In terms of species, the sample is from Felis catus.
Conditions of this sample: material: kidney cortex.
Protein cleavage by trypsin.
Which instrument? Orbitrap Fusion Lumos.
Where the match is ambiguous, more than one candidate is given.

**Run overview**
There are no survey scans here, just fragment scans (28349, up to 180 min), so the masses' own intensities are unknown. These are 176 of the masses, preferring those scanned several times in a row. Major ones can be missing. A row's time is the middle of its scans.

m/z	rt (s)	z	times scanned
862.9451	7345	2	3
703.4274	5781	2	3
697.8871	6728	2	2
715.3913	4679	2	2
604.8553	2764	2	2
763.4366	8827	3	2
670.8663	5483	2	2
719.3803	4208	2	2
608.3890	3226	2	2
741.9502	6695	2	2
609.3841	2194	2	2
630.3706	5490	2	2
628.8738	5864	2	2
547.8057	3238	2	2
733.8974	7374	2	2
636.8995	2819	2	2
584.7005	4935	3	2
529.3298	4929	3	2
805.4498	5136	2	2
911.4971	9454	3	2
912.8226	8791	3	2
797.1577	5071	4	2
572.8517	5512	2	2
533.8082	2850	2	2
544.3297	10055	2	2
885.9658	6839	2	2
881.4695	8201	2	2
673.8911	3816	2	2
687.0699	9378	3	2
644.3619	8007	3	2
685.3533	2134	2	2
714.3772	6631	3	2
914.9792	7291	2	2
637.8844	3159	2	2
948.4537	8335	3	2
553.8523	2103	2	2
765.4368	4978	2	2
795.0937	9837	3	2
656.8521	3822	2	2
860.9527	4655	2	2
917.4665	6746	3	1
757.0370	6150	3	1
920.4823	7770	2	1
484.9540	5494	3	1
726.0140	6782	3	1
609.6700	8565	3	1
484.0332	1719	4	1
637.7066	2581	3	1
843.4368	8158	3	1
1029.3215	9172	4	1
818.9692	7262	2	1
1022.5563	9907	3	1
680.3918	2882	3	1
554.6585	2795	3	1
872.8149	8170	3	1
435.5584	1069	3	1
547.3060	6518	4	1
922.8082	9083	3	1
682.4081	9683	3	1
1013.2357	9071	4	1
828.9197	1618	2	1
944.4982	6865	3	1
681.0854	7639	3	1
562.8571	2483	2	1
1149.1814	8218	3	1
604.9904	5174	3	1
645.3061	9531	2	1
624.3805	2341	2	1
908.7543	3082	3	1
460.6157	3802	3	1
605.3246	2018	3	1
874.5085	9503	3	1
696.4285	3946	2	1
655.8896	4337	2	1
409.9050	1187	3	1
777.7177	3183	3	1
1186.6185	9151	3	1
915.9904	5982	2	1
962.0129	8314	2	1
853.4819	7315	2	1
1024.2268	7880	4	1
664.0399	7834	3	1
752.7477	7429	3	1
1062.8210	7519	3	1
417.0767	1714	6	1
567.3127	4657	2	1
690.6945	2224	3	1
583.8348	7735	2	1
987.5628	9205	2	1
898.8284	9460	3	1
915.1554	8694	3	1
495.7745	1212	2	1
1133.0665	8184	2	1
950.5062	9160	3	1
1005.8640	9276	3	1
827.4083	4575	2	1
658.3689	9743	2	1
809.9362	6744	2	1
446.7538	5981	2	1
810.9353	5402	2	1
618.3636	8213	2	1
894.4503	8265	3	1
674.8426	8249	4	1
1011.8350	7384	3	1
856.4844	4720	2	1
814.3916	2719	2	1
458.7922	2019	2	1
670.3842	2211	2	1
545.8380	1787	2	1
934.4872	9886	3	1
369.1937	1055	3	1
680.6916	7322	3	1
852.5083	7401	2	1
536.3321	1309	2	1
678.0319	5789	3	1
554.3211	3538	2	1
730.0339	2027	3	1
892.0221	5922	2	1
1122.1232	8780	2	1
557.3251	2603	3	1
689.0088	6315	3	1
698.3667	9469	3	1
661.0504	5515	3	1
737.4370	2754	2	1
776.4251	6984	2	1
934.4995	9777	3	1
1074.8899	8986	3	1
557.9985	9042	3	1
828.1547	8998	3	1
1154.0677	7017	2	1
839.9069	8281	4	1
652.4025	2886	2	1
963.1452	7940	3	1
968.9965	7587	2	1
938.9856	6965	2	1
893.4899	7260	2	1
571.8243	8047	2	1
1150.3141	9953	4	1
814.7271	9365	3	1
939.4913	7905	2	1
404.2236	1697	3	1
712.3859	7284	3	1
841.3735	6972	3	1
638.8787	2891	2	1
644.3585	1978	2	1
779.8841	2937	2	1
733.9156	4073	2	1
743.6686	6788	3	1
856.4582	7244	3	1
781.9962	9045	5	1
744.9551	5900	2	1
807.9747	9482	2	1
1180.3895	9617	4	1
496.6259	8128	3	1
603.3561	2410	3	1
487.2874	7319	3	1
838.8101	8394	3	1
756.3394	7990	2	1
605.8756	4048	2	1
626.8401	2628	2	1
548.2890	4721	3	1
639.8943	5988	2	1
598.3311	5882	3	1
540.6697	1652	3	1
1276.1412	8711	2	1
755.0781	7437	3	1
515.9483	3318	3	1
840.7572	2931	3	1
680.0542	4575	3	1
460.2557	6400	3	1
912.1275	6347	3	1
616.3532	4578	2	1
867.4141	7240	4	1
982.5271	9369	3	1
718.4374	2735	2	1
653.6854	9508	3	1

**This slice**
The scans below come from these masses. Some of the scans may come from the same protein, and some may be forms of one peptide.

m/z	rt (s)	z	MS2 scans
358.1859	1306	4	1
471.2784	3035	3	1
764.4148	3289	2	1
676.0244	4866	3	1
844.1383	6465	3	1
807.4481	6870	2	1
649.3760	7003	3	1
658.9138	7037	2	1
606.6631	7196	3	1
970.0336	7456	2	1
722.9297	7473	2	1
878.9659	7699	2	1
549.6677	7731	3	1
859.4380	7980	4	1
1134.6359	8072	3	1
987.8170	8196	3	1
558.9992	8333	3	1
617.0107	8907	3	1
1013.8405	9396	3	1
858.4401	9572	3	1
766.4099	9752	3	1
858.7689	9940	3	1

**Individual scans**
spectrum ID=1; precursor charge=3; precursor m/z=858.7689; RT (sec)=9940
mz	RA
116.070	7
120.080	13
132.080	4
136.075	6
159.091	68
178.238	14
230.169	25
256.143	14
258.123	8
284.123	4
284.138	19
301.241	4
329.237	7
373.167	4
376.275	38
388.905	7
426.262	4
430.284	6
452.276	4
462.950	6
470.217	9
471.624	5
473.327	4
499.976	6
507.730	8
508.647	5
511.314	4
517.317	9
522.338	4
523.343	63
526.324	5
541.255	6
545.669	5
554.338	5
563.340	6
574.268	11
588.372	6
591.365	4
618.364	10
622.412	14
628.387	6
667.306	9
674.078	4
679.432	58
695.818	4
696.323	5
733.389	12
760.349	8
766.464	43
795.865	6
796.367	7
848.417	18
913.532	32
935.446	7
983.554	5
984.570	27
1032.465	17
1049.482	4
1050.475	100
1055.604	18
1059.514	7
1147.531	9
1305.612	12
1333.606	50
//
Peaks accounted for:
Imm-F	120.080
Imm-W	159.091
tag ion	230.169
int(PW-CO)	256.143
int(WA)	258.123
int(PW)	284.138
a1	301.241
b1	329.237
int(WW)	373.167
y1	376.275
b2	430.284
int(PWW)	470.217
b3	517.317
y2	523.343
int(PWWA)	541.255
b4	618.364
y3	622.412
y4	679.432
b5	733.389
y5	766.464
b6	848.417
y6	913.532
b7	935.446
y7	984.570
b8-H2O	1032.465
b8	1050.475
y8	1055.604
b9	1147.531
a10	1305.612
b10	1333.606
Putative IDs:
- [+229.1629]-VTSTN[+0.9840]DSDPWWAAFSGVFK[+229.1629]: almost certain, 99%
From: N-acyl-aliphatic-L-amino acid amidohydrolase (GFUS, A0ABI8A0W7)

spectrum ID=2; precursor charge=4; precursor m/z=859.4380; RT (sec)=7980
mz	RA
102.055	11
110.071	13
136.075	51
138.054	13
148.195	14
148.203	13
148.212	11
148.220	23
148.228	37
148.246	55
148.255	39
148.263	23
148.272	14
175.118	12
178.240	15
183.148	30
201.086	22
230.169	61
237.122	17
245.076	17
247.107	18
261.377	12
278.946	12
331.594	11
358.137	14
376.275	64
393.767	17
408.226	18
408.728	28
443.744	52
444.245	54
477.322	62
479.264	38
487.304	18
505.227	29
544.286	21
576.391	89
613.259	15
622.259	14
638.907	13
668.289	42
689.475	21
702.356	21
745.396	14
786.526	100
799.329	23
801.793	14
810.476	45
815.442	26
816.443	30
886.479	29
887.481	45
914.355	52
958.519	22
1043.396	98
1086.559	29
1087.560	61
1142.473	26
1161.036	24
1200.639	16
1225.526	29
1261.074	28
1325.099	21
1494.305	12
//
Peaks accounted for:
Imm-E	102.055
Imm-Y	136.075
int(EA)	201.086
tag ion	230.169
int(DE)	245.076
y1	376.275
y5++	393.767
y2	477.322
int(EK[+229.1629])	487.304
b2	505.227
y3	576.391
b3	668.289
y4	689.475
y5	786.526
b4	799.329
b5	914.355
b6	1043.396
b7	1142.473
b15++	1161.036
b17++	1261.074
b18++	1325.099
Putative IDs:
- [+229.1629]-C[+57.0215]DYMDEVTYGELEK[+229.1629]EEAQPIVTK[+229.1629]: almost certain, 99%
From: Uncharacterized protein (HNRNPUL2, A0ABI7YLJ9)

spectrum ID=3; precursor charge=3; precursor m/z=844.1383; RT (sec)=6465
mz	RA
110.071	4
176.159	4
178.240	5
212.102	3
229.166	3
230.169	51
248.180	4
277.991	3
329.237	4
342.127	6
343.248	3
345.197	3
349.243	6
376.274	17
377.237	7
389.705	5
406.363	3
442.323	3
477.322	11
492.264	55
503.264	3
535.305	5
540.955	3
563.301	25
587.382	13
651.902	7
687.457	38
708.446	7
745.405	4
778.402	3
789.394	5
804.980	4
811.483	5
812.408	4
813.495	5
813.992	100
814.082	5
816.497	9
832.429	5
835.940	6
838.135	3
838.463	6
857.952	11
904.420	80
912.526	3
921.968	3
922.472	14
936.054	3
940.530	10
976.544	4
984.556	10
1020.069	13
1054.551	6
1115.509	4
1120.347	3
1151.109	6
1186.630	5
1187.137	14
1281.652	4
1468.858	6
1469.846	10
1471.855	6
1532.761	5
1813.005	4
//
Peaks accounted for:
int(PN)	212.102
tag ion	230.169
int(PED)	342.127
a1	349.243
y1	376.274
b1	377.237
y2	477.322
b2	492.264
a3	535.305
b3	563.301
y6++	587.382
y7++	651.902
y4	687.457
y8++	708.446
b5	789.394
y10-H2O++	804.980
int(PNLEK[+229.1629])	811.483
y10++	813.992
y5	816.497
precursor-H2O+++	838.135
precursor-NH3+++	838.463
b11++	857.952
b6	904.420
b12++	922.472
int(PNLEK[+229.1629]E)	940.530
y13++	984.556
y14++	1020.069
b8	1115.509
Putative IDs:
- [+229.1629]-FDAPEDPNLEK[+229.1629]EPLTK[+229.1629]: almost certain, 99%
From: Succinate dehydrogenase assembly factor 4, mitochondrial (SDHAF4, A0ABI7XTY1)

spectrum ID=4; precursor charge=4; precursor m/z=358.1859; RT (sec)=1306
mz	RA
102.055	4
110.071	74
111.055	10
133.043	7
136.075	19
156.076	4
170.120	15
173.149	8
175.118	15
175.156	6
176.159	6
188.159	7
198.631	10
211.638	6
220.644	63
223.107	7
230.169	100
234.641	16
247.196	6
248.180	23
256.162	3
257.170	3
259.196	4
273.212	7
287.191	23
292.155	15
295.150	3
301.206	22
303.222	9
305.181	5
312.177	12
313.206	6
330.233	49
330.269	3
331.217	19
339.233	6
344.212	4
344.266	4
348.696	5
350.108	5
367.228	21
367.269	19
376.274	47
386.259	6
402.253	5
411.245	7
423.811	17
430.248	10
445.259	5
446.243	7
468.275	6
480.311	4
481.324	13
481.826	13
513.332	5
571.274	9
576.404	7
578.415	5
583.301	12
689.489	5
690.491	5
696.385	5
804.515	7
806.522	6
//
Peaks accounted for:
Imm-E	102.055
Imm-H	110.071
Imm-C(cam)	133.043
Imm-Y	136.075
y1	175.118
tag ion	230.169
y2-NH3	295.150
b3++	305.181
y2	312.177
a1	339.233
b4++	348.696
b1	367.228
y3	411.245
b2	480.311
y4	571.274
b4	696.385
Putative IDs:
- [+229.1629]-HLESYC[+57.0215]VHR: almost certain, 99%
From: NADH dehydrogenase [ubiquinone] 1 beta subcomplex subunit 9 (NDUFB9, A0ABI7YNV7)

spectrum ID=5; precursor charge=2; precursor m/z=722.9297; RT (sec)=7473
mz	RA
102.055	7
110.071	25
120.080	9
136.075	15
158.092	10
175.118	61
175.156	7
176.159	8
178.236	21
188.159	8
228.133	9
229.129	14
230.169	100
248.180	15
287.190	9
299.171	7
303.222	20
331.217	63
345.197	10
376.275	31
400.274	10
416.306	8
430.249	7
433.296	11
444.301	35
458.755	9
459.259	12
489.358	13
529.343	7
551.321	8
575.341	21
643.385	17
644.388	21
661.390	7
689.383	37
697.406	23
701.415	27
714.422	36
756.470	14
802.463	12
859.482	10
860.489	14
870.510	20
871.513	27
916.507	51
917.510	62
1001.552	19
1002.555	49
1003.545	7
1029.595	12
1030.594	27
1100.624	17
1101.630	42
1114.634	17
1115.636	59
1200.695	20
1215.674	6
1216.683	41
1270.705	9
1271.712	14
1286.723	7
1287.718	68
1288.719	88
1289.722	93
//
Peaks accounted for:
y1-NH3	158.092
y1	175.118
int(LGG)	228.133
y2-NH3	229.129
tag ion	230.169
int(GGLA)	299.171
a1	303.222
b1	331.217
a2	416.306
b2	444.301
y5	529.343
b3	575.341
y7	643.385
a4	661.390
b4	689.383
y8	756.470
b5	802.463
b6	859.482
y9	870.510
b7	916.507
y10	1001.552
b8	1029.595
b9	1100.624
y11	1114.634
Putative IDs:
- [+229.1629]-TLMNLGGLAVAR: almost certain, 99%
From: Transgelin (TAGLN2, A0ABI7XMM5)

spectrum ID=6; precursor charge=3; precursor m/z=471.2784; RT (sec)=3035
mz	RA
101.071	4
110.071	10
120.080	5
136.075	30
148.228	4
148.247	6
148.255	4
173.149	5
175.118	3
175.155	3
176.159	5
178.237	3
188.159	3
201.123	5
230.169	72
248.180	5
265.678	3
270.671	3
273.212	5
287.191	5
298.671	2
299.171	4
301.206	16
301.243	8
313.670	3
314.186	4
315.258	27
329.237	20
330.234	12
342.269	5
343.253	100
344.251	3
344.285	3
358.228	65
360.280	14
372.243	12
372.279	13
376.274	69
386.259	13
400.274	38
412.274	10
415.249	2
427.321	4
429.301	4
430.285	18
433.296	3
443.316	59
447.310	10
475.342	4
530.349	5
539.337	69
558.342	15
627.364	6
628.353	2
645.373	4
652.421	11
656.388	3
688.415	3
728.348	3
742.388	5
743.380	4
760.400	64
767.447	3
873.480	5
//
Peaks accounted for:
Imm-Q	101.071
Imm-Y	136.075
tag ion	230.169
a1	301.243
b1	329.237
y1	376.274
b2-H2O	412.274
b2	430.285
a3	530.349
y2	539.337
b3	558.342
b4-H2O	627.364
b4-NH3	628.353
b4	645.373
y3	652.421
b5-H2O	742.388
b5-NH3	743.380
b5	760.400
y4	767.447
b6	873.480
Putative IDs:
- [+229.1629]-VTQSDLYK[+229.1629]: almost certain, 99%
From: TPD52 like 2 (TPD52L2, A0ABI7WT49)

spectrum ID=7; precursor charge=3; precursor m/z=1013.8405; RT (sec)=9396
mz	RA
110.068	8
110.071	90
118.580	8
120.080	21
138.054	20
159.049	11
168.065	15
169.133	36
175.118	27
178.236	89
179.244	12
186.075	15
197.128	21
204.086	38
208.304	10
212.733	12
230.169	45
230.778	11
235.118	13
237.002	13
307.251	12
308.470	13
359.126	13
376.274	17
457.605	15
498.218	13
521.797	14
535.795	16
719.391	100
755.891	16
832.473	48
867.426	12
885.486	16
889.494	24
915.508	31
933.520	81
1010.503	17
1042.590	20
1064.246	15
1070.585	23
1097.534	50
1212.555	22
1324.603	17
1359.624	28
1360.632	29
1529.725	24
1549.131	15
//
Peaks accounted for:
Imm-H	110.071
Imm-F	120.080
int(PV-CO)	169.133
y1	175.118
int(PV)	197.128
tag ion	230.169
int(HP)	235.118
int(PVEDG)	498.218
b7++	535.795
b4	719.391
b11++	755.891
b5	832.473
b6-H2O	915.508
b6	933.520
y8	1010.503
a7	1042.590
b7	1070.585
y9	1097.534
y10	1212.555
y11	1359.624
y11 isotope	1360.632
y13	1529.725
Putative IDs:
- [+229.1629]-FNLDLTHPVEDGIFDSGNFEQFLR: highly likely, 90%
From: 60S ribosomal protein L22-like 1 (RPL22L1, A0ABI7WSN5)

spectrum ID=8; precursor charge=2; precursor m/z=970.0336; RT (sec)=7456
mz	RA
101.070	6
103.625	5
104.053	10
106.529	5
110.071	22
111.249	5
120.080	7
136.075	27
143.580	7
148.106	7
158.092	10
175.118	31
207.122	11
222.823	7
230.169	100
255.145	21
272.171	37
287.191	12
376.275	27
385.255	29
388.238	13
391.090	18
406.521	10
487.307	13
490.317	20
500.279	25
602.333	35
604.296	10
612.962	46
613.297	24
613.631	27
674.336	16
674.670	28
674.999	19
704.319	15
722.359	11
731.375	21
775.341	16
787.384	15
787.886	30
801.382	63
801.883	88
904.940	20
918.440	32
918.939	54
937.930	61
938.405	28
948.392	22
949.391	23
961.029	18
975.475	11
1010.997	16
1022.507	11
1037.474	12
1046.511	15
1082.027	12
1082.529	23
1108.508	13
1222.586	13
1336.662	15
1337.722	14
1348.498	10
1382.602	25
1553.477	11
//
Peaks accounted for:
Imm-F	120.080
tag ion	230.169
b1	287.191
y1	376.275
b2	388.238
b3	487.307
y2	490.317
b4	602.333
b5	731.375
b10	1222.586
Putative IDs:
- [+229.1629]-GTVDEFSGAELLNK[+229.1629] isolated at M+1: highly likely, 90%
From: X-prolyl aminopeptidase 2 (XPNPEP2, A0ABI7W527)

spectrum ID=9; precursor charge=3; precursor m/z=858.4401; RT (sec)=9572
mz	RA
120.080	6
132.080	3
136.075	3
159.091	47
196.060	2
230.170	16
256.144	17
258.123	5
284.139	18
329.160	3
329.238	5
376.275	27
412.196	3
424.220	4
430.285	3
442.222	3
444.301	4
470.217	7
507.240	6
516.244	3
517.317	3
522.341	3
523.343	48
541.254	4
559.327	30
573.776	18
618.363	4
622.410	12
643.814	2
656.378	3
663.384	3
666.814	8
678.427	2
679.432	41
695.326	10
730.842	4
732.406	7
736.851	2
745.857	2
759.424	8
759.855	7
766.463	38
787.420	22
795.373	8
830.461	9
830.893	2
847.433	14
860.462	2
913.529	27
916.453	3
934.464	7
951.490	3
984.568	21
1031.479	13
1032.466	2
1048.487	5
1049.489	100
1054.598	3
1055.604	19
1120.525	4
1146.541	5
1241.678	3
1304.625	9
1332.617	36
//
Against scan 1, the neutral mass is about 0.99 Da lighter. Shared peaks include scan 1's y1, y2, y3, y4, y5, y6, y7 and y8. Shifted by that mass: that scan's b5 to 732.406, b6 to 847.433, b7 to 934.464, b8 to 1049.489, b9 to 1146.541.
Peaks accounted for:
Imm-F	120.080
Imm-W	159.091
tag ion	230.170
int(PW-CO)	256.144
int(WA)	258.123
int(PW)	284.139
int(WAA)	329.160
b1	329.238
y1	376.275
b2	430.285
int(PWW)	470.217
b3	517.317
y2	523.343
int(PWWA)	541.254
b4	618.363
y3	622.410
y4	679.432
b5	732.406
y5	766.463
b6	847.433
y6	913.529
b7-H2O	916.453
b7	934.464
y7	984.568
b8-H2O	1031.479
b8-NH3	1032.466
b8	1049.489
y8	1055.604
b9	1146.541
y9	1241.678
a10	1304.625
b10	1332.617
Putative IDs:
- [+229.1629]-VTSTNDSDPWWAAFSGVFK[+229.1629]: almost certain, 99%
From: N-acyl-aliphatic-L-amino acid amidohydrolase (GFUS, A0ABI8A0W7)

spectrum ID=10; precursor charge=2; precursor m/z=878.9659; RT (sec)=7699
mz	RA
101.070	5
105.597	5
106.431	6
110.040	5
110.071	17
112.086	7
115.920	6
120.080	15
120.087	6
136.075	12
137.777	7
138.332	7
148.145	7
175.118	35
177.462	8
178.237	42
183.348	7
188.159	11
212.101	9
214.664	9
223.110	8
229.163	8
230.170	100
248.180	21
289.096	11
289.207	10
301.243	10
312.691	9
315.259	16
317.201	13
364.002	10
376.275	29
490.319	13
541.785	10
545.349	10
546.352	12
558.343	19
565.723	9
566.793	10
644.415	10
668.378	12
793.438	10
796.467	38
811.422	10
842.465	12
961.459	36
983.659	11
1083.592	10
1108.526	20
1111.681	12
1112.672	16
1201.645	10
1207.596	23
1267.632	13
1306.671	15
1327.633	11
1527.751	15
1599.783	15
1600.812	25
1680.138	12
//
Peaks accounted for:
Imm-Q	101.070
Imm-R-NH3	112.086
Imm-F	120.080
Imm-Y	136.075
y1	175.118
tag ion	230.170
a1	289.207
b1	317.201
b3	558.343
y6	796.467
b6	961.459
b7	1108.526
b8	1207.596
b9	1306.671
y10	1327.633
Putative IDs:
- [+229.1629]-SLQC[+57.0215]QDFVVYLR: almost certain, 99%
From: Integrin subunit alpha 8 (ITGA8, A0ABI7YQZ3)

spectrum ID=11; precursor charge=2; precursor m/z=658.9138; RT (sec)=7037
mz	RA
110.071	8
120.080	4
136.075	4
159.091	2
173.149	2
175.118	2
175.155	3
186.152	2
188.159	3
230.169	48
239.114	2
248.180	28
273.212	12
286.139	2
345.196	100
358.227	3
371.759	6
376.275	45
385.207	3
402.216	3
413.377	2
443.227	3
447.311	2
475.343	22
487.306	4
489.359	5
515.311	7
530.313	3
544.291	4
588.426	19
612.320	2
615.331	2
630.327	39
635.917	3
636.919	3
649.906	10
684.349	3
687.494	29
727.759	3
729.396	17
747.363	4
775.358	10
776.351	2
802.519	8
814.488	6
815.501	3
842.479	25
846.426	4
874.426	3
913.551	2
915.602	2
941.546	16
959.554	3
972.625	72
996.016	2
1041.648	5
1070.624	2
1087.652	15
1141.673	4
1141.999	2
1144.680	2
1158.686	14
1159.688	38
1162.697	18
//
Peaks accounted for:
tag ion	230.169
int(GLD)	286.139
b1	345.196
y1	376.275
int(GLDV)	385.207
b2	402.216
y2	475.343
a3	487.306
y3	588.426
b4-H2O	612.320
b4	630.327
precursor-H2O++	649.906
y4	687.494
b5	729.396
y5	802.519
a6	814.488
b6	842.479
a7	913.551
y6	915.602
b7	941.546
y7	972.625
Putative IDs:
- [+229.1629]-N[+0.9840]GLDVLVK[+229.1629]: almost certain, 99%
From: Solute carrier family 25 member 11 (SLC25A11, A0ABI7ZTA8)

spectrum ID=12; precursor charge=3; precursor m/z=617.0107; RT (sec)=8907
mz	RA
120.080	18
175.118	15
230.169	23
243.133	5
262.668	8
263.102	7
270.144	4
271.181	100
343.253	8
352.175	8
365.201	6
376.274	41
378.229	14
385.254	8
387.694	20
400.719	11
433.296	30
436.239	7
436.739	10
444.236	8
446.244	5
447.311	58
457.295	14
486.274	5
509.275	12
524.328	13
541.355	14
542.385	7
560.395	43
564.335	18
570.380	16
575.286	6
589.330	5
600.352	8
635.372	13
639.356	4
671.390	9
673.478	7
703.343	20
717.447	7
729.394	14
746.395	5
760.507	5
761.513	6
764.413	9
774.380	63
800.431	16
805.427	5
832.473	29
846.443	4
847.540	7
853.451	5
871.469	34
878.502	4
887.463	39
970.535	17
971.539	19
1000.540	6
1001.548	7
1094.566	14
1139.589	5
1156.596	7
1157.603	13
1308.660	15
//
Peaks accounted for:
Imm-F	120.080
y1	175.118
tag ion	230.169
y4-NH3++	262.668
y4++	271.181
b1	343.253
y6++	378.229
b2	457.295
y8++	509.275
y4-NH3	524.328
y4	541.355
a3	542.385
b3	570.380
y5-NH3	639.356
b4	717.447
b5	832.473
y7-NH3	853.451
b7	1094.566
b9	1308.660
Putative IDs:
- [+229.1629]-LNIFDFDVDPLRR: almost certain, 99%
From: Solute carrier family 5 member 12 (SLC5A12, A0ABI7XJU8)
Looks chimeric with: [+229.1629]-TDEQALLSSILAK[+229.1629], 3+, precursor 616.37. Ions: y1 376.274, b2 446.244, y2 447.311, y3 560.395, b3 575.286, y4 673.478, b4 703.343, y5 760.507, b5 774.380, y6 847.540, b6 887.463, b7 1000.540

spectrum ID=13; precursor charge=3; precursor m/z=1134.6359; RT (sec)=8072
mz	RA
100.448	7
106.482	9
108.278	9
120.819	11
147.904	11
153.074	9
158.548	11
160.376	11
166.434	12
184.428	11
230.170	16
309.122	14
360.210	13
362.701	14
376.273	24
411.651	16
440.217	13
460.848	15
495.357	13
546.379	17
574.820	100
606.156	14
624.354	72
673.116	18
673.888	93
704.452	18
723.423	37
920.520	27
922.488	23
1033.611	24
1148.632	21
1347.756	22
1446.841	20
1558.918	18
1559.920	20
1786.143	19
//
Peaks accounted for: none
Putative IDs: no peptide assigned

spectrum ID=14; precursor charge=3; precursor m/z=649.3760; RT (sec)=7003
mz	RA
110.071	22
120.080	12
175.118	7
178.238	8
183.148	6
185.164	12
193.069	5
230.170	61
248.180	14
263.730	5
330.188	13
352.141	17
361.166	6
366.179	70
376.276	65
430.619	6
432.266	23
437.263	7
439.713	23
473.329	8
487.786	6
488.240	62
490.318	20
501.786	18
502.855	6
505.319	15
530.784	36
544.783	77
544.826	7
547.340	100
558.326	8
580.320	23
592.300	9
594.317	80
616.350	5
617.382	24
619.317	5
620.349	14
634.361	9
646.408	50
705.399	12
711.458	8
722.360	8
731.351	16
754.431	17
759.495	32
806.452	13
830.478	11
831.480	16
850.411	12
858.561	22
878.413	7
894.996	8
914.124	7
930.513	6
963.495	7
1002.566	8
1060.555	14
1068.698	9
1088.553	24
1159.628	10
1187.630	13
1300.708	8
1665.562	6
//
Peaks accounted for:
Imm-F	120.080
tag ion	230.170
b4++	366.179
y1	376.276
b5++	439.713
b6++	488.240
y2	490.318
b7++	544.783
y3	547.340
b8++	594.317
y4	646.408
b4	731.351
y5	759.495
y6	858.561
b5	878.413
a7	1060.555
y8	1068.698
b7	1088.553
a8	1159.628
b8	1187.630
b9	1300.708
Putative IDs:
- [+229.1629]-DRDDFPIVLVGNK[+229.1629]: almost certain, 99%
From: RAS related (RRAS, A0ABI7ZNF5)

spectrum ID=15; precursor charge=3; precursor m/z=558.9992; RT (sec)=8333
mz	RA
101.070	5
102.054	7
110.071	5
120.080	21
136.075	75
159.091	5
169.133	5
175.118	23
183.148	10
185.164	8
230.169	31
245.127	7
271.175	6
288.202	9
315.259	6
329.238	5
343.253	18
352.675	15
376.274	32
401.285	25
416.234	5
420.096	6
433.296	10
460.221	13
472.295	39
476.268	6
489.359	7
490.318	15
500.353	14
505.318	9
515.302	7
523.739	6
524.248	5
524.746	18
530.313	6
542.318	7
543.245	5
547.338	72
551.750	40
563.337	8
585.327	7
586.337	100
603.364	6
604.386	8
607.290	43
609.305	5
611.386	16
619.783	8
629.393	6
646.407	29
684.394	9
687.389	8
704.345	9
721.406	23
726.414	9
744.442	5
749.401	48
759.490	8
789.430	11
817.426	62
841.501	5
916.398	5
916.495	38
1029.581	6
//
Against scan 14, this peptide measures about 271.13 Da lighter. Shared peaks include scan 14's y1, y2, y3, y4 and y5. Moved by the same mass: that scan's b4 to 460.221 (b2 here), b5 to 607.290 (b3 here), b7 to 817.426 (b5 here), b8 to 916.495 (b6 here), b9 to 1029.581 (b7 here).
Peaks accounted for:
Imm-F	120.080
tag ion	230.169
y1	376.274
b2	460.221
y2	490.318
y3-NH3	530.313
y3	547.338
b3	607.290
y4	646.407
b4	704.345
y5	759.490
a5	789.430
b5	817.426
b6	916.495
b7	1029.581
Putative IDs:
- [+229.1629]-DDFPIVLVGNK[+229.1629]: almost certain, 99%
From: RAS related (RRAS, A0ABI7ZNF5)

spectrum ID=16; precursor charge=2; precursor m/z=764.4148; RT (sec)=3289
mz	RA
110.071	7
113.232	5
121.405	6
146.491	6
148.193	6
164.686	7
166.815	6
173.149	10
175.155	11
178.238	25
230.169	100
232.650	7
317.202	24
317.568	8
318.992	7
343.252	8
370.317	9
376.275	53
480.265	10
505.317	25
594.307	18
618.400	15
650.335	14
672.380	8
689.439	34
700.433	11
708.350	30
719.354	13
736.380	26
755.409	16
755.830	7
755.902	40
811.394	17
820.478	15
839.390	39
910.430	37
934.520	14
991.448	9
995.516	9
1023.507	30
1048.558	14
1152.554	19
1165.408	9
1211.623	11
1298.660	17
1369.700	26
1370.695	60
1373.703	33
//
Peaks accounted for:
tag ion	230.169
b1	317.202
y1	376.275
b2	480.265
y2	505.317
b3	594.307
y3	618.400
y4	689.439
b4	708.350
precursor-H2O++	755.409
precursor-NH3++	755.902
a5	811.394
y5	820.478
b5	839.390
b6	910.430
y6	934.520
a7	995.516
b7	1023.507
y7	1048.558
b8	1152.554
y8	1211.623
Putative IDs:
- [+229.1629]-SYNNMALEK[+229.1629]: almost certain, 99%
From: Solute carrier family 5 member 12 (SLC5A12, A0ABI7XJU8)

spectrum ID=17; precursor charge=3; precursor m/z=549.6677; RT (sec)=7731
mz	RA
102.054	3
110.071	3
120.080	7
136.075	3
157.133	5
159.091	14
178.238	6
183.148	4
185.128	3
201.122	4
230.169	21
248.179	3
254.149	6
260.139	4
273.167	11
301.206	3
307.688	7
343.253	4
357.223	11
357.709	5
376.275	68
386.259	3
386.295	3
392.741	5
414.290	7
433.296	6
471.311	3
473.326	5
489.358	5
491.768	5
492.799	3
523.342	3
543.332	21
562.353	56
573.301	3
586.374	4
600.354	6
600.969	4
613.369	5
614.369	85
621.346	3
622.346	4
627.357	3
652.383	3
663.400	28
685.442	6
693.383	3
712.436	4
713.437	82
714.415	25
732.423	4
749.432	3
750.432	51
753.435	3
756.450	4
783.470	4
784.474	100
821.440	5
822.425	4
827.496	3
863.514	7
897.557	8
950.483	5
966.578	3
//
Peaks accounted for:
Imm-E	102.054
int(AI-CO)	157.133
Imm-W	159.091
int(AI)	185.128
int(IS)	201.122
tag ion	230.169
y2-NH3++	273.167
b1	301.206
y1	376.275
a2	386.295
b2	414.290
b3	543.332
y2	562.353
a4	586.374
b4	614.369
y3	663.400
a5	685.442
b5	713.437
y4-H2O	732.423
y4	750.432
b6	784.474
y5	863.514
b7	897.557
b8-H2O	966.578
Putative IDs:
- [+229.1629]-AIEAVAISTWK[+229.1629]: almost certain, 99%
From: Peptidase M1 leukotriene A4 hydrolase/aminopeptidase C-terminal domain-containing protein (RNPEP, A0ABI7YND1)

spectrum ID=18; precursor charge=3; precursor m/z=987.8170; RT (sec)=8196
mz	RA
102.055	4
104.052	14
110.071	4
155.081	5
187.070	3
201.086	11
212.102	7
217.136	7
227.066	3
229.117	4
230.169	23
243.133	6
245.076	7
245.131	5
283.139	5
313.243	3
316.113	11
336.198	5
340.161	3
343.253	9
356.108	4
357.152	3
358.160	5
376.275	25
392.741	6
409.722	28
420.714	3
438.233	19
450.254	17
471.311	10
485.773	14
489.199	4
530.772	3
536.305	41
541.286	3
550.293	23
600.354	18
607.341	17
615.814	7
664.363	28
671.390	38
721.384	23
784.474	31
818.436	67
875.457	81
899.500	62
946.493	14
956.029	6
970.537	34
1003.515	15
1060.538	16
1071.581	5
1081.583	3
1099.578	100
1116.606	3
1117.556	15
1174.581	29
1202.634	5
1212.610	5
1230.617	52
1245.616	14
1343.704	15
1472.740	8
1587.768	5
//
Peaks accounted for:
Imm-E	102.055
Imm-M	104.052
int(GP)	155.081
int(DA)	187.070
int(EA)	201.086
int(GPG)	212.102
int(ML-CO)	217.136
int(ED-H2O)	227.066
int(LD)	229.117
tag ion	230.169
int(LE)	243.133
int(ED)	245.076
int(ML)	245.131
int(GAGP)	283.139
int(DAE)	316.113
b1	343.253
int(LED)	358.160
y1	376.275
y6++	409.722
y7++	438.233
b2	471.311
int(MLED)	489.199
y10++	530.772
y2	536.305
b3	600.354
y3	607.341
y4	664.363
b4	671.390
y5	721.384
b5	784.474
y6	818.436
y7	875.457
b6	899.500
y8	946.493
b7	970.537
y9	1003.515
y10	1060.538
a8	1071.581
b8	1099.578
y11	1117.556
y12	1174.581
b9-H2O	1212.610
b9	1230.617
y13	1245.616
b10	1343.704
b11	1472.740
b12	1587.768
Putative IDs:
- [+229.1629]-LQEALDAEMLEDEAGGGGAGPGGAC[+57.0215]K[+229.1629]: almost certain, 99%
From: Uncharacterized protein (HNRNPUL2, A0ABI7YLJ9)

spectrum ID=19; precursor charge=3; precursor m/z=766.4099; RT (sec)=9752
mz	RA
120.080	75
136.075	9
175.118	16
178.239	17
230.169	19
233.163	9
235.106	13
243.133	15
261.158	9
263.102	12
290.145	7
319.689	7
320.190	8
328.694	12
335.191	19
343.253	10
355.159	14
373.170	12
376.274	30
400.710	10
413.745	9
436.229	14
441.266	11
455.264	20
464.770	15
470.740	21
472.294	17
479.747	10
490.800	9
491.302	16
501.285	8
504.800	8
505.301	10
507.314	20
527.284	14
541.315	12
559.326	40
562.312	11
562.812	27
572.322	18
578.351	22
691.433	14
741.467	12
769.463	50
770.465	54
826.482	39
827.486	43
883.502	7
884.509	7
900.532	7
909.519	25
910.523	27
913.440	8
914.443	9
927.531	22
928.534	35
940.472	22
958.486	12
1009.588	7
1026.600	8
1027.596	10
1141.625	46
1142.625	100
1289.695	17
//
Peaks accounted for:
tag ion	230.169
y1	376.274
y2	507.314
b3	572.322
y3	578.351
y4	691.433
b7-H2O	940.472
b7	958.486
Putative IDs:
- [+229.1629]-DLNPMASIMMTTALAMK[+229.1629]: highly likely, 90%
From: NADH-ubiquinone oxidoreductase chain 2 (MT-ND2, P48905)

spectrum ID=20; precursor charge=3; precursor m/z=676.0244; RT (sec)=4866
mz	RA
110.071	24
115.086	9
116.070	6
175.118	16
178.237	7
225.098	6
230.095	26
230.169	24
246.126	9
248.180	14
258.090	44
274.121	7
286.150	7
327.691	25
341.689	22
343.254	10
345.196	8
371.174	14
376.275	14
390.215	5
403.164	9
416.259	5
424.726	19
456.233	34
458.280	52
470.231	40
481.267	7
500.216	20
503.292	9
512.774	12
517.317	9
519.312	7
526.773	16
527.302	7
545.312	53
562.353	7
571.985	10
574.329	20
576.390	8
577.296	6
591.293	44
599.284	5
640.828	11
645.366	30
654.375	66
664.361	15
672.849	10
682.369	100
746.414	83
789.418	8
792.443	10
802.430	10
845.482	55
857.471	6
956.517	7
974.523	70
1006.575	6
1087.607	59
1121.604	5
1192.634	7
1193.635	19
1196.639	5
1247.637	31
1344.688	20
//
Peaks accounted for:
Imm-H	110.071
y1	175.118
int(SH)	225.098
int(PC[+57.0215]-CO)	230.095
tag ion	230.169
int(C[+57.0215]L-CO)	246.126
int(PC[+57.0215])	258.090
int(C[+57.0215]L)	274.121
y2-NH3	286.150
b4++	341.689
b1	343.254
int(PC[+57.0215]L)	371.174
b5++	390.215
int(C[+57.0215]LE)	403.164
y3	416.259
b2	458.280
b6++	470.231
int(PC[+57.0215]LE)	500.216
y4	503.292
a3	517.317
b7++	526.773
b3-H2O	527.302
b3	545.312
y5	574.329
b8++	591.293
int(PC[+57.0215]LEV)	599.284
b9++	640.828
y6	645.366
a4	654.375
b4-H2O	664.361
y12++	672.849
b4	682.369
y7	746.414
y8	845.482
y9-H2O	956.517
y9	974.523
y10	1087.607
y11	1247.637
y12	1344.688
Putative IDs:
- [+229.1629]-LDSHPC[+57.0215]LEVTAASLQR: almost certain, 99%
From: Peptidase M1 leukotriene A4 hydrolase/aminopeptidase C-terminal domain-containing protein (RNPEP, A0ABI7YND1)

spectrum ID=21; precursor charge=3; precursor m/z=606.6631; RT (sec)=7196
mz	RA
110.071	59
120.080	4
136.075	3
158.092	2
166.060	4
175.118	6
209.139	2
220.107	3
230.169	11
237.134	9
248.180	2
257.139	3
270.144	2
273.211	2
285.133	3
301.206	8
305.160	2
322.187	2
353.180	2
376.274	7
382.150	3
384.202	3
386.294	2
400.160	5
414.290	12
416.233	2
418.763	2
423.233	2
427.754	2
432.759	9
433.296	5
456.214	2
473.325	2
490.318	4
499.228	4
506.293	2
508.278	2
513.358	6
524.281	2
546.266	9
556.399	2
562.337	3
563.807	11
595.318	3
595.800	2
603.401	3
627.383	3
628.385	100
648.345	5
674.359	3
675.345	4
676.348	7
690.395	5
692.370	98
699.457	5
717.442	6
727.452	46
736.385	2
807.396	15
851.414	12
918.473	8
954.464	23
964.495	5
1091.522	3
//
Peaks accounted for:
Imm-H	110.071
Imm-F	120.080
y1-NH3	158.092
y1	175.118
int(VH-CO)	209.139
tag ion	230.169
int(VH)	237.134
int(HF-CO)	257.139
int(PAT)	270.144
a1	273.211
int(HF)	285.133
b1	301.206
y2-NH3	305.160
y2	322.187
int(VHF)	384.202
a2	386.294
int(HFD)	400.160
b2	414.290
y3	423.233
b6++	432.759
int(DVHF)	499.228
b7++	506.293
b3	513.358
y4	524.281
y9++	546.266
b8++	563.807
y5	595.318
y10++	595.800
b4	628.385
y6-H2O	674.359
y6-NH3	675.345
y6	692.370
a5	699.457
b5	727.452
y7	807.396
y8	954.464
y9	1091.522
Putative IDs:
- [+229.1629]-AIVDVHFDPATTFR: almost certain, 99%
From: Agrin (AGRN, A0ABI7YBZ4)
Looks chimeric with: [+229.1629]-ADPYIEIVGAEGK[+229.1629], 3+, precursor 607.35. Ions: y1 376.274, b2 416.233, y2 433.296, y3 562.337, b4 676.348, y5 690.395, b6 918.473

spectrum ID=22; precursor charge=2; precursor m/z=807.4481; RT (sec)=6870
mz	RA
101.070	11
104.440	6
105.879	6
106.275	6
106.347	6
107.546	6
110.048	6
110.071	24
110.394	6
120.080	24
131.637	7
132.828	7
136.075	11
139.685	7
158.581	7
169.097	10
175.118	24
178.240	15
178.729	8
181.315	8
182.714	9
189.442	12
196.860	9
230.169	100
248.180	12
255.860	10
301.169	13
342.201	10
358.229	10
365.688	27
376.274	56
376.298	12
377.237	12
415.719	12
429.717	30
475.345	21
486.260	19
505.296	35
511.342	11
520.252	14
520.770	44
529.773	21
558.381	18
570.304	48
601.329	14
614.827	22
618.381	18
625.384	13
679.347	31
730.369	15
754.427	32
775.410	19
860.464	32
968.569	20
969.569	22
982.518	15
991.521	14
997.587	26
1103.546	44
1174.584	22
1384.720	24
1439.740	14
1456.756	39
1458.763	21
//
Peaks accounted for: none
Putative IDs: unassigned

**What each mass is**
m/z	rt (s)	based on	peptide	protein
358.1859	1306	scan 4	[+229.1629]-HLESYC[+57.0215]VHR	NDUFB9
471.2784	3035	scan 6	[+229.1629]-VTQSDLYK[+229.1629]	TPD52L2
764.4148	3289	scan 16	[+229.1629]-SYNNMALEK[+229.1629]	SLC5A12
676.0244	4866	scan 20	[+229.1629]-LDSHPC[+57.0215]LEVTAASLQR	RNPEP
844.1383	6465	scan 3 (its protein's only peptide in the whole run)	[+229.1629]-FDAPEDPNLEK[+229.1629]EPLTK[+229.1629]	SDHAF4 (rests on one peptide)
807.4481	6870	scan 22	unlabelled	-
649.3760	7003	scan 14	[+229.1629]-DRDDFPIVLVGNK[+229.1629]	RRAS
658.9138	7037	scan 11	[+229.1629]-N[+0.9840]GLDVLVK[+229.1629]	SLC25A11
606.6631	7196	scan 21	[+229.1629]-AIVDVHFDPATTFR	AGRN
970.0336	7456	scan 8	[+229.1629]-GTVDEFSGAELLNK[+229.1629] isolated at M+1	XPNPEP2
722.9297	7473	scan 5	[+229.1629]-TLMNLGGLAVAR	TAGLN2
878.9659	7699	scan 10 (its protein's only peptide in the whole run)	[+229.1629]-SLQC[+57.0215]QDFVVYLR	ITGA8 (rests on one peptide)
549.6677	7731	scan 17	[+229.1629]-AIEAVAISTWK[+229.1629]	RNPEP
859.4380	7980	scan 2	[+229.1629]-C[+57.0215]DYMDEVTYGELEK[+229.1629]EEAQPIVTK[+229.1629]	HNRNPUL2
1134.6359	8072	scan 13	unlabelled	-
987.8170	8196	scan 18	[+229.1629]-LQEALDAEMLEDEAGGGGAGPGGAC[+57.0215]K[+229.1629]	HNRNPUL2
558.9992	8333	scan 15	[+229.1629]-DDFPIVLVGNK[+229.1629]	RRAS
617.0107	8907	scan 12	[+229.1629]-LNIFDFDVDPLRR	SLC5A12
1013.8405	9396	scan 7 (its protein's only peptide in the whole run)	[+229.1629]-FNLDLTHPVEDGIFDSGNFEQFLR	RPL22L1 (rests on one peptide)
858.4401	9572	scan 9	[+229.1629]-VTSTNDSDPWWAAFSGVFK[+229.1629]	GFUS
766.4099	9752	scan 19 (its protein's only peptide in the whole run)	[+229.1629]-DLNPMASIMMTTALAMK[+229.1629]	MT-ND2 (rests on one peptide)
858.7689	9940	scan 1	[+229.1629]-VTSTN[+0.9840]DSDPWWAAFSGVFK[+229.1629]	GFUS

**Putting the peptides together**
- Scans 2 and 18: 2 peptides of Uncharacterized protein (HNRNPUL2, A0ABI7YLJ9). These scans cover residues 33-58 and 603-625 of its 747 residues.
- Scans 12 and 16: 2 peptides of Solute carrier family 5 member 12 (SLC5A12, A0ABI7XJU8). These scans cover residues 223-235 and 607-615 of its 619 residues.
- Scans 14 and 15: 2 peptides of RAS related (RRAS, A0ABI7ZNF5). These scans cover residues 131-143 of its 286 residues.
- Scans 17 and 20: 2 peptides of Peptidase M1 leukotriene A4 hydrolase/aminopeptidase C-terminal domain-containing protein (RNPEP, A0ABI7YND1). These scans cover residues 80-95 and 521-531 of its 650 residues.